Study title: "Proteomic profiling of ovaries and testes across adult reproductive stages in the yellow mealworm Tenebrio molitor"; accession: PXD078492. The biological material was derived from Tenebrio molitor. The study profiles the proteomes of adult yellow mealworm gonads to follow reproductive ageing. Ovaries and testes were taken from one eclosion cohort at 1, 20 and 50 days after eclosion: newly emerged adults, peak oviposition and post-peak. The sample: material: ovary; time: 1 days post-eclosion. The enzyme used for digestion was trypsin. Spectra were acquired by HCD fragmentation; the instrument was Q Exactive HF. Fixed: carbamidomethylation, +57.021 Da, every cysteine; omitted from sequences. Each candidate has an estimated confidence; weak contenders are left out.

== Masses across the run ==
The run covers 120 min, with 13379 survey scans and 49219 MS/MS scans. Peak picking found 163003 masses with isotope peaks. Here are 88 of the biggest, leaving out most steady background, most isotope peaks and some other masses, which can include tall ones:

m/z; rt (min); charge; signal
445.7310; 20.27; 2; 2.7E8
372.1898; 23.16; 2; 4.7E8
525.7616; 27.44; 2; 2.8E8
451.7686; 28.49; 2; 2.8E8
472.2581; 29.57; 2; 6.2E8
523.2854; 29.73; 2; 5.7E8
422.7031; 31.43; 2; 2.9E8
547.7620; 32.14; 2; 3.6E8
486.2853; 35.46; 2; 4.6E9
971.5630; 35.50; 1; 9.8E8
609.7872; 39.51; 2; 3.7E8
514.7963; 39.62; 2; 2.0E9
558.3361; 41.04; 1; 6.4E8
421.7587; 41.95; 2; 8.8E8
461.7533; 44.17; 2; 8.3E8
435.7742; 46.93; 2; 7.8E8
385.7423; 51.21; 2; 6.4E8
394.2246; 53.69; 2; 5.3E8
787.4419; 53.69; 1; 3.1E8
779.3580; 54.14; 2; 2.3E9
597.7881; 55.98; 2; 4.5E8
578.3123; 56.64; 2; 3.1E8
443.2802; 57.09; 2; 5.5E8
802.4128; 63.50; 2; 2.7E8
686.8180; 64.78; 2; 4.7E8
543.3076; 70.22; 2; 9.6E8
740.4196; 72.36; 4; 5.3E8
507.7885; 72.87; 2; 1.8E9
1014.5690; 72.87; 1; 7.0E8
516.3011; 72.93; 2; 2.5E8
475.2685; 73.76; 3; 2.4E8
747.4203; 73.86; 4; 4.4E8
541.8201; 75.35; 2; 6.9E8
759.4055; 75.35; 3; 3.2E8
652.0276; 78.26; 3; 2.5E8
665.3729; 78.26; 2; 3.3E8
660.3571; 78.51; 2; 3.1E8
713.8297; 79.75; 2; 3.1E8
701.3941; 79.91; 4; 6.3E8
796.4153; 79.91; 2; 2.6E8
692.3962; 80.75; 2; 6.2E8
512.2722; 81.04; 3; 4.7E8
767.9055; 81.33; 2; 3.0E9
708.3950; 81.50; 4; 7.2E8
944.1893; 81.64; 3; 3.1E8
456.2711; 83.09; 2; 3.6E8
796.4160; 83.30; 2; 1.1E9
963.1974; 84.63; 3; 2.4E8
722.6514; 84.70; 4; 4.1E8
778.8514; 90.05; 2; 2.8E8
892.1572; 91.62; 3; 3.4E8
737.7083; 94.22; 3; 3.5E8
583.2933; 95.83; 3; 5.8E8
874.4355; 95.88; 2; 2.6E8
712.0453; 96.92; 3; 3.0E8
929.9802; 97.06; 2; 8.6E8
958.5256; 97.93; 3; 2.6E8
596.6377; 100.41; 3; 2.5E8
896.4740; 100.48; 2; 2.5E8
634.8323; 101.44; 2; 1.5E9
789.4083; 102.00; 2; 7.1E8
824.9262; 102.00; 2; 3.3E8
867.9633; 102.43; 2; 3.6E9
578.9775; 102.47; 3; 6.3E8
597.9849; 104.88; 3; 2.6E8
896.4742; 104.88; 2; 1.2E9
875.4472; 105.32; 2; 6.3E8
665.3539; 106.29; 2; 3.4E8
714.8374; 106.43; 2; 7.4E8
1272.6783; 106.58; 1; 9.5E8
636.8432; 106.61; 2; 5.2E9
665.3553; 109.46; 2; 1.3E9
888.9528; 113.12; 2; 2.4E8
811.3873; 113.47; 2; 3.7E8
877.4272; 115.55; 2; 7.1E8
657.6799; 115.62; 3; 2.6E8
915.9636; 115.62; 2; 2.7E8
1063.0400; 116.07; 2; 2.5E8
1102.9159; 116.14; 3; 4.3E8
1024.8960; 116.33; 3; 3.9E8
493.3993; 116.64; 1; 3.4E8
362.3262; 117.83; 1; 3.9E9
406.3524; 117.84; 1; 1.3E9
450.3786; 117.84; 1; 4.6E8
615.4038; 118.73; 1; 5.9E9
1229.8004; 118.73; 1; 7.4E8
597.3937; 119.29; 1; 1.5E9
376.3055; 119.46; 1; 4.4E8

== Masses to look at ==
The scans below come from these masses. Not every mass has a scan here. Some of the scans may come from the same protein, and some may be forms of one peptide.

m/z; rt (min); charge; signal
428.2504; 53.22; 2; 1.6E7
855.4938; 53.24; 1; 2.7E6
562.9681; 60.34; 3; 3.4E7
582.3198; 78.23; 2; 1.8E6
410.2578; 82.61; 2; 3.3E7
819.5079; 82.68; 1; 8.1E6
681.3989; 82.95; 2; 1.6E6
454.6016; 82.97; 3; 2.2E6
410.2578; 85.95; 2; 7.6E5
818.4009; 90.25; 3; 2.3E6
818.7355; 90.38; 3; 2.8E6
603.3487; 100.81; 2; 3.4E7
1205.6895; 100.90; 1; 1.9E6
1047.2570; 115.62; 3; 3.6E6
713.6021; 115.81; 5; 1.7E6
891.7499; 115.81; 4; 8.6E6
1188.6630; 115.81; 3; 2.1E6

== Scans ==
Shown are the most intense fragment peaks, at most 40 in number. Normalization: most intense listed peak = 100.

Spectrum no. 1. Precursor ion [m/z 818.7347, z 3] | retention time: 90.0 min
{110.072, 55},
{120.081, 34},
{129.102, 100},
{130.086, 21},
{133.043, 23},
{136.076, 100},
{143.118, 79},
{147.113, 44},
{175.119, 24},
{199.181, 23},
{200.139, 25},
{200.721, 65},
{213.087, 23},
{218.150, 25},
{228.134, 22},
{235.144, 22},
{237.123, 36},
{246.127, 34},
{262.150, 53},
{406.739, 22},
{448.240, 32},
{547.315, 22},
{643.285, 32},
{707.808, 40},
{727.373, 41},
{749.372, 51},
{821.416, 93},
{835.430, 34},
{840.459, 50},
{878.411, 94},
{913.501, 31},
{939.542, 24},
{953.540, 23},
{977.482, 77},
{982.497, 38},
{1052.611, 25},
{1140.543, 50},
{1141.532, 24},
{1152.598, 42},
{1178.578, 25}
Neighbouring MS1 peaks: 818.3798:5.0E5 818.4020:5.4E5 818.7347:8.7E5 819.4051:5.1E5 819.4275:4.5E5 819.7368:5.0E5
Interpreted peaks:
147.113 → y_1 +K
218.150 → y_2 +A
448.240 → y_4 +TE
547.315 → y_5 +V
749.372 → y_7 +SD
878.411 → y_8 +E
977.482 → y_9 +V
1140.543 → y_10 +Y
727.373 → b_7
840.459 → b_8 +I
953.540 → b_9 +I
129.102 → y_1-H2O
130.086 → y_1-NH3
200.139 → y_2-H2O
143.118 → a_2
228.134 → internal NI
133.043 → immonium C(cam)
136.076 → immonium Y
Peptide: GLKGEQNIIECAYVESDVTEAK as its M+1 isotope (99%)
Protein: Malate dehydrogenase, mitochondrial (GEV33_006539, A0A8J6HL06)

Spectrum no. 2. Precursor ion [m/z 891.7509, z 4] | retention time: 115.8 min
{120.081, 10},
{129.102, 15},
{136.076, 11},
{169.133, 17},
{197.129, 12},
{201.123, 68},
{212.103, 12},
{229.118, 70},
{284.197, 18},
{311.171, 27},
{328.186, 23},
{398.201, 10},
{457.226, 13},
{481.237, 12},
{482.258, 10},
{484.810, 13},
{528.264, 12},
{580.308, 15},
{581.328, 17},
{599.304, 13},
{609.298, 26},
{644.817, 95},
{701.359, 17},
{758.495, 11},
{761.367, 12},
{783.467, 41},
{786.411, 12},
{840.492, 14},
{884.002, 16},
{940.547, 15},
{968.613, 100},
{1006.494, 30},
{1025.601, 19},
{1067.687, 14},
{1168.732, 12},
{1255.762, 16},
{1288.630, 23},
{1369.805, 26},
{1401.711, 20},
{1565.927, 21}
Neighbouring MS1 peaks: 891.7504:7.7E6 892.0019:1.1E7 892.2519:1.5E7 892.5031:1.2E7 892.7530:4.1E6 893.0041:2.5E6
Interpreted peaks:
968.613 → y_9
484.810 → y_9++
1067.687 → y_10 +V
1168.732 → y_11 +T
1255.762 → y_12 +S
1369.805 → y_13 +N
1565.927 → y_15 +PV
783.467 → y_15++
840.492 → y_16++ +N
884.002 → y_17++ +S
940.547 → y_18++ +I
1025.601 → y_20++ +GI
229.118 → b_2 +DI
328.186 → b_3 +V
457.226 → b_4 +E
528.264 → b_5 +A
599.304 → b_6 +A
1006.494 → b_10
609.298 → b_12++ +PN
1288.630 → b_13 +A
644.817 → b_13++
1401.711 → b_14 +L
701.359 → b_14++
786.411 → b_16++ +IG
129.102 → y_1-H2O
201.123 → a_2
169.133 → internal PV-CO
197.129 → internal PV
212.103 → internal PN
284.197 → internal LIG
311.171 → internal NPV
398.201 → internal SNPV
482.258 → internal PIAAE
581.328 → internal PIAAEV
Peptide: DIVEAAAQHAPNALIGIISNPVNSTVPIAAEVLKK (99%)
Protein: Malate dehydrogenase, mitochondrial (GEV33_006539, A0A8J6HL06)

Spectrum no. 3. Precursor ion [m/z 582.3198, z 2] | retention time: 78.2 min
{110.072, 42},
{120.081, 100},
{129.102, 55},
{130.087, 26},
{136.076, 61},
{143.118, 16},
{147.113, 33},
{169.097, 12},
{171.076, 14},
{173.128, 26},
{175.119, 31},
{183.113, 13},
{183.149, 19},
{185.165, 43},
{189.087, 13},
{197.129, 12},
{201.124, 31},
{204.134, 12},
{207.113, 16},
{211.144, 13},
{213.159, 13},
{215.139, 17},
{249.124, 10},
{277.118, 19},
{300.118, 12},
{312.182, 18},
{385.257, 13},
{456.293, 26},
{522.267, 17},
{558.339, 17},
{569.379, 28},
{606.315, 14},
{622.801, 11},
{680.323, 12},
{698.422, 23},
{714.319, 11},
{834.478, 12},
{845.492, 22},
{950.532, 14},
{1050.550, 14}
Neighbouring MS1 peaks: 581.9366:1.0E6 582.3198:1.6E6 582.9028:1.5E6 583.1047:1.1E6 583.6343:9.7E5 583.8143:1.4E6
Interpreted peaks:
147.113 → y_1 +K
834.478 → y_7
1050.550 → y_9 +SE
201.124 → b_2 +LS
129.102 → y_1-H2O
130.087 → y_1-NH3
183.113 → b_2-H2O
173.128 → a_2
120.081 → immonium F
Peptide: LSEFEQGLLK (80%)
Protein: Malate dehydrogenase, mitochondrial (GEV33_006539, A0A8J6HL06), if the peptide is right

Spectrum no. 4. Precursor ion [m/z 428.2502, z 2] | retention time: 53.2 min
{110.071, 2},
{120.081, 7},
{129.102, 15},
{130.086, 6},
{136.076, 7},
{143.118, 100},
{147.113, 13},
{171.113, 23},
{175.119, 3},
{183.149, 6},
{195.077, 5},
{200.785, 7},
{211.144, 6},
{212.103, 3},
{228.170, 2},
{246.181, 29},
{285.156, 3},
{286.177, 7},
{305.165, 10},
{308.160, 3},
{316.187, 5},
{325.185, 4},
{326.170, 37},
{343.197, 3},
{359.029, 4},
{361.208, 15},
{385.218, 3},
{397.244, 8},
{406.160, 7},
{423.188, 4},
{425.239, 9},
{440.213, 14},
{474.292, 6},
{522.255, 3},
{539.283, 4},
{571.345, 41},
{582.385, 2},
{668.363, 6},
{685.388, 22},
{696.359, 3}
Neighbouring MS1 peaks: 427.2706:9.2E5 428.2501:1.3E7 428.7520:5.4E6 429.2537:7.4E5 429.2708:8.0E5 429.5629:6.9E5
Interpreted peaks:
147.113 → y_1 +K
246.181 → y_2 +V
361.208 → y_3 +D
474.292 → y_4 +L
571.345 → y_5 +P
286.177 → y_5++
685.388 → y_6 +N
343.197 → y_6++
171.113 → b_2 +GL
285.156 → b_3 +N
129.102 → y_1-H2O
130.086 → y_1-NH3
228.170 → y_2-H2O
668.363 → y_6-NH3
143.118 → a_2
183.149 → internal PL-CO
211.144 → internal PL
212.103 → internal NP
325.185 → internal LNP
326.170 → internal PLD
425.239 → internal PLDV
440.213 → internal NPLD
Peptide: GLNPLDVK (99%)
Protein: Malate dehydrogenase, mitochondrial (GEV33_006539, A0A8J6HL06)

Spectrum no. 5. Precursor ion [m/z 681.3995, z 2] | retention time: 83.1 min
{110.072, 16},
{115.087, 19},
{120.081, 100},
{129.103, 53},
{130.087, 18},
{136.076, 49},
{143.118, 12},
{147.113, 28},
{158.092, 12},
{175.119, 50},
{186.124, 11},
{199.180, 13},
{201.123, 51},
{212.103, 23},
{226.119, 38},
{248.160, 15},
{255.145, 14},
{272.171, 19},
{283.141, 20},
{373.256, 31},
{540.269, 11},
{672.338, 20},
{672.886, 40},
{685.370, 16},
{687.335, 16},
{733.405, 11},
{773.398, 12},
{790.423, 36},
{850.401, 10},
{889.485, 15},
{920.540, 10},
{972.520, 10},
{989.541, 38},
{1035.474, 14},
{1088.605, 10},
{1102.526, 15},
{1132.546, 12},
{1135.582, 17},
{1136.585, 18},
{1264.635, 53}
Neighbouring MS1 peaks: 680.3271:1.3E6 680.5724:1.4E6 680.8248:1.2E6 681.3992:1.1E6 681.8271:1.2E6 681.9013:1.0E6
Interpreted peaks:
175.119 → y_1 +R
373.256 → y_3 +VV
989.541 → b_9
1088.605 → b_10 +V
158.092 → y_1-NH3
972.520 → b_9-NH3
672.886 → precursor-NH3++
120.081 → immonium F
Peptide: RLFGVSTLDVVR (90%)
Protein: Malate dehydrogenase, mitochondrial (GEV33_006539, A0A8J6HL06)

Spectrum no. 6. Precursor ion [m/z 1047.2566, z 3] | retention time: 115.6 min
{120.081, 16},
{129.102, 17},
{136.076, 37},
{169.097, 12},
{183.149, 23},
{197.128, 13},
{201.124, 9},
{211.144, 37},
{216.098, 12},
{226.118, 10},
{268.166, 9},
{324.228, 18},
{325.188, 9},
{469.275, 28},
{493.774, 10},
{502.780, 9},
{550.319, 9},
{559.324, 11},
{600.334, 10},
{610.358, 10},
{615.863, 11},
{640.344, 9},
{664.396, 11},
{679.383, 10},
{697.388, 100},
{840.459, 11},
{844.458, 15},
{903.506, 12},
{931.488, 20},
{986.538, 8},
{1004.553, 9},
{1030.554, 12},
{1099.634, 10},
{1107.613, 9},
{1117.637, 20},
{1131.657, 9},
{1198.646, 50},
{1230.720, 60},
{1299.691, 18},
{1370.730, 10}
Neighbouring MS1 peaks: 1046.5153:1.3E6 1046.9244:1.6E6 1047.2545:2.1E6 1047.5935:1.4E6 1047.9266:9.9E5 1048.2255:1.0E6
Interpreted peaks:
600.334 → y_5
697.388 → y_6 +P
844.458 → y_7 +F
931.488 → y_8 +S
1030.554 → y_9 +V
1198.646 → y_11 +PA
1299.691 → y_12 +T
1370.730 → y_13 +A
197.128 → b_2 +VP
903.506 → b_10
1004.553 → b_11 +T
502.780 → b_11++
1117.637 → b_12 +I
559.324 → b_12++
1230.720 → b_13 +I
615.863 → b_13++
664.396 → b_14++ +P
129.102 → y_1-H2O
679.383 → y_6-H2O
986.538 → b_11-H2O
493.774 → b_11-H2O++
1099.634 → b_12-H2O
550.319 → b_12-H2O++
169.097 → internal PA
183.149 → internal IP-CO
201.124 → internal VT
211.144 → internal IP
216.098 → internal SQ
268.166 → internal PAV
324.228 → internal IIP
610.358 → internal PLISQA
120.081 → immonium F
Peptide: VPVIGGHSGVTIIPLISQATPAVSFPPDQLK as its M+1 isotope (90%)
Protein: Malate dehydrogenase, mitochondrial (GEV33_006539, A0A8J6HL06)

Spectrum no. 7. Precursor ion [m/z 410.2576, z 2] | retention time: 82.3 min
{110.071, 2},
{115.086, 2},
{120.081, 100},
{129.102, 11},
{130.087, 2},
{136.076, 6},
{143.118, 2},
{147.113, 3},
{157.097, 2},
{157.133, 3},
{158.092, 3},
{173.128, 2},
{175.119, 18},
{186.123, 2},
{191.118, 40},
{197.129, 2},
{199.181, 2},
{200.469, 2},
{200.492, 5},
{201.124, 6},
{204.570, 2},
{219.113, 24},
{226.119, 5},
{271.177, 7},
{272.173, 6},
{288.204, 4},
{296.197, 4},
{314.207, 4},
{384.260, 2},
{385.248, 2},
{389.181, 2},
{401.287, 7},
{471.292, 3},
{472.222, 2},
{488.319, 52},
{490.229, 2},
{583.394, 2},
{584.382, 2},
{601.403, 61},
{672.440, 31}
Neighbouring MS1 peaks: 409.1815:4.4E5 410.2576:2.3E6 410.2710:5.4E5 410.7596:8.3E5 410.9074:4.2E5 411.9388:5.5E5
Interpreted peaks:
175.119 → y_1 +R
288.204 → y_2 +I
401.287 → y_3 +L
488.319 → y_4 +S
601.403 → y_5 +I
672.440 → y_6 +A
219.113 → b_2 +FA
158.092 → y_1-NH3
271.177 → y_2-NH3
384.260 → y_3-NH3
471.292 → y_4-NH3
583.394 → y_5-H2O
584.382 → y_5-NH3
191.118 → a_2
173.128 → internal IS-CO
201.124 → internal IS
296.197 → internal ISL-H2O
314.207 → internal ISL
120.081 → immonium F
Peptide: FAISLIR (98%)
Protein: Malate dehydrogenase, mitochondrial (GEV33_006539, A0A8J6HL06)

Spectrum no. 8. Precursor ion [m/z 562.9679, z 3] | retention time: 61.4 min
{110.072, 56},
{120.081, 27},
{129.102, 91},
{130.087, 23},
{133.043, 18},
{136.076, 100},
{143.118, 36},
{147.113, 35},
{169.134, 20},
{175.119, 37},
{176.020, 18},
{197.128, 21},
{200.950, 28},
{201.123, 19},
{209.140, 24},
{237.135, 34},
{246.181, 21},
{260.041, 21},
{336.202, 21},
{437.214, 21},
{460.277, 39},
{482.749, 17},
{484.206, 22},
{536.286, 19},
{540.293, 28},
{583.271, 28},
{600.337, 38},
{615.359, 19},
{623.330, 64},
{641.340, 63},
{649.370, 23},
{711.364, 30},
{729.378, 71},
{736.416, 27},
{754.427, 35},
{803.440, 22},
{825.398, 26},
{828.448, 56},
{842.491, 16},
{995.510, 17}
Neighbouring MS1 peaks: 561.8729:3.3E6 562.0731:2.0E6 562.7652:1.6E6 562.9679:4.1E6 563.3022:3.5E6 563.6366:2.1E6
Interpreted peaks: -
Peptide: unidentified

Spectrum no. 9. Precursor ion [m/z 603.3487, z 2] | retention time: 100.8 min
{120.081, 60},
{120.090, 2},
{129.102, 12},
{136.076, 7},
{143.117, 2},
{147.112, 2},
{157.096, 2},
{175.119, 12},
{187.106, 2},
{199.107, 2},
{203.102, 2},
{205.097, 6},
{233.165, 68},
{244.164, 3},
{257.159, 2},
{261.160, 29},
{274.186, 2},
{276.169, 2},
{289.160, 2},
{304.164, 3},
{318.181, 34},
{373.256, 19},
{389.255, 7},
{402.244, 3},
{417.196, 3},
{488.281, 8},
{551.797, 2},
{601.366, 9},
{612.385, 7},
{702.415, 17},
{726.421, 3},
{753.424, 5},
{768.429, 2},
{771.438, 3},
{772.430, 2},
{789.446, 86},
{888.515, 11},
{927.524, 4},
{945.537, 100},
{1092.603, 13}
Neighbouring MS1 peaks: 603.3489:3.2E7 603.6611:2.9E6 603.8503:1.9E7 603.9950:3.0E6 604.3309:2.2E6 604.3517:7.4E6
Interpreted peaks:
175.119 → y_1 +R
274.186 → y_2 +V
373.256 → y_3 +V
488.281 → y_4 +D
601.366 → y_5 +L
702.415 → y_6 +T
789.446 → y_7 +S
888.515 → y_8 +V
945.537 → y_9 +G
1092.603 → y_10 +F
261.160 → b_2 +LF
318.181 → b_3 +G
257.159 → y_2-NH3
771.438 → y_7-H2O
927.524 → y_9-H2O
233.165 → a_2
129.102 → internal GV-CO
157.096 → internal GV
187.106 → internal VS
205.097 → internal FG
304.164 → internal FGV
417.196 → internal STLD
120.081 → immonium F
Peptide: LFGVSTLDVVR (99%)
Protein: Malate dehydrogenase, mitochondrial (GEV33_006539, A0A8J6HL06)

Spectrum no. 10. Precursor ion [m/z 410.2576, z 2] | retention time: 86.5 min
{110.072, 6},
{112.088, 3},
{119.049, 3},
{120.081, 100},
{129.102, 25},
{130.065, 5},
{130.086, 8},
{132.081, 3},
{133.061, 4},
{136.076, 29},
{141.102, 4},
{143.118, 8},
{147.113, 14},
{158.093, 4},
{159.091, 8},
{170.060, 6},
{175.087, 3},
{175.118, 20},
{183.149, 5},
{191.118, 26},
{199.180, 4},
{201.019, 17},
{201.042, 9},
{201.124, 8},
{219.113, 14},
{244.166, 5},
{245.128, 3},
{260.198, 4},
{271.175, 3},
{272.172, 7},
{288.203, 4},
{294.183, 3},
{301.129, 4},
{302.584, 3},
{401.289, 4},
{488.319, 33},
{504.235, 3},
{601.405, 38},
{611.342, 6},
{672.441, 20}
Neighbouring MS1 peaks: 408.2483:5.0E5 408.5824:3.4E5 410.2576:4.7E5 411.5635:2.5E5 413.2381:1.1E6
The same precursor as scan 7, but 4 min later. The peaks in common include scan 7's b_2, y_1, y_2, y_3, y_4, y_5 and y_6.
Interpreted peaks:
175.118 → y_1 +R
288.203 → y_2 +I
401.289 → y_3 +L
488.319 → y_4 +S
601.405 → y_5 +I
672.441 → y_6 +A
219.113 → b_2 +FA
158.093 → y_1-NH3
271.175 → y_2-NH3
191.118 → a_2
201.124 → internal IS
112.088 → immonium R-NH3
120.081 → immonium F
Peptide: FAISLIR (98%)
Protein: Malate dehydrogenase, mitochondrial (GEV33_006539, A0A8J6HL06)

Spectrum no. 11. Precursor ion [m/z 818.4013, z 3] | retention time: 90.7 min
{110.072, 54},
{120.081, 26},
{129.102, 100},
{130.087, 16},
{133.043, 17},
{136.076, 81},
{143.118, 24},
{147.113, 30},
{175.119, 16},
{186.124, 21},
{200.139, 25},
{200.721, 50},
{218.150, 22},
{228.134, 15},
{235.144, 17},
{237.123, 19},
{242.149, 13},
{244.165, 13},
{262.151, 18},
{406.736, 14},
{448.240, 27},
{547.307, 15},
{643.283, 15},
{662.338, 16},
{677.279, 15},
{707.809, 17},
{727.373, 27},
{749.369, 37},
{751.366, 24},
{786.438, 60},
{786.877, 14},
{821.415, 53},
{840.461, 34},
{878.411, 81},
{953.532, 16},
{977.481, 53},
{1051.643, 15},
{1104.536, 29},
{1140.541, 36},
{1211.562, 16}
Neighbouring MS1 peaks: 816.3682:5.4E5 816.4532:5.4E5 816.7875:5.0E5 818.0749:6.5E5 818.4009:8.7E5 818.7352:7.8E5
Interpreted peaks:
147.113 → y_1 +K
218.150 → y_2 +A
448.240 → y_4 +TE
547.307 → y_5 +V
662.338 → y_6 +D
749.369 → y_7 +S
878.411 → y_8 +E
977.481 → y_9 +V
1140.541 → y_10 +Y
727.373 → b_7
840.461 → b_8 +I
953.532 → b_9 +I
129.102 → y_1-H2O
130.087 → y_1-NH3
200.139 → y_2-H2O
143.118 → a_2
186.124 → internal KG
228.134 → internal NI
133.043 → immonium C(cam)
136.076 → immonium Y
Peptide: GLKGEQNIIECAYVESDVTEAK (99%)
Protein: Malate dehydrogenase, mitochondrial (GEV33_006539, A0A8J6HL06)

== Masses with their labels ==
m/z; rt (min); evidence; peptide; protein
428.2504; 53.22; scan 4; GLNPLDVK; Malate dehydrogenase, mitochondrial (A0A8J6HL06)
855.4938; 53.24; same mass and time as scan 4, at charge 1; GLNPLDVK; Malate dehydrogenase, mitochondrial (A0A8J6HL06)
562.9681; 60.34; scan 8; no label; -
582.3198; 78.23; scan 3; LSEFEQGLLK (uncertain); Malate dehydrogenase, mitochondrial (A0A8J6HL06), if the peptide is right
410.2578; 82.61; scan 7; FAISLIR; Malate dehydrogenase, mitochondrial (A0A8J6HL06)
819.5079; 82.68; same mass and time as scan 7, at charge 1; FAISLIR; Malate dehydrogenase, mitochondrial (A0A8J6HL06)
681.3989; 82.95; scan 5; RLFGVSTLDVVR; Malate dehydrogenase, mitochondrial (A0A8J6HL06)
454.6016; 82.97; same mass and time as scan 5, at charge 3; RLFGVSTLDVVR; Malate dehydrogenase, mitochondrial (A0A8J6HL06)
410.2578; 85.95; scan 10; FAISLIR; Malate dehydrogenase, mitochondrial (A0A8J6HL06)
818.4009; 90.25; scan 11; GLKGEQNIIECAYVESDVTEAK; Malate dehydrogenase, mitochondrial (A0A8J6HL06)
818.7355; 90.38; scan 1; GLKGEQNIIECAYVESDVTEAK as its M+1 isotope; Malate dehydrogenase, mitochondrial (A0A8J6HL06)
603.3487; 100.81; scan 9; LFGVSTLDVVR; Malate dehydrogenase, mitochondrial (A0A8J6HL06)
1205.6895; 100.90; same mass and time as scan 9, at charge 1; LFGVSTLDVVR; Malate dehydrogenase, mitochondrial (A0A8J6HL06)
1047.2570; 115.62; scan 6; VPVIGGHSGVTIIPLISQATPAVSFPPDQLK as its M+1 isotope; Malate dehydrogenase, mitochondrial (A0A8J6HL06)
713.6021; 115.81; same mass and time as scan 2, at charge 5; DIVEAAAQHAPNALIGIISNPVNSTVPIAAEVLKK; Malate dehydrogenase, mitochondrial (A0A8J6HL06)
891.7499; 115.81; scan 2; DIVEAAAQHAPNALIGIISNPVNSTVPIAAEVLKK; Malate dehydrogenase, mitochondrial (A0A8J6HL06)
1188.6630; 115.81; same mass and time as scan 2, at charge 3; DIVEAAAQHAPNALIGIISNPVNSTVPIAAEVLKK; Malate dehydrogenase, mitochondrial (A0A8J6HL06)

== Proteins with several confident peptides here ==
- Scans 1, 2, 4, 5, 6, 7, 9, 10 and 11: 7 peptides of Malate dehydrogenase, mitochondrial (GEV33_006539, A0A8J6HL06). These scans cover residues 118-152, 160-171, 181-219 and 253-281 of its 332 residues. Scan 3 may belong here too.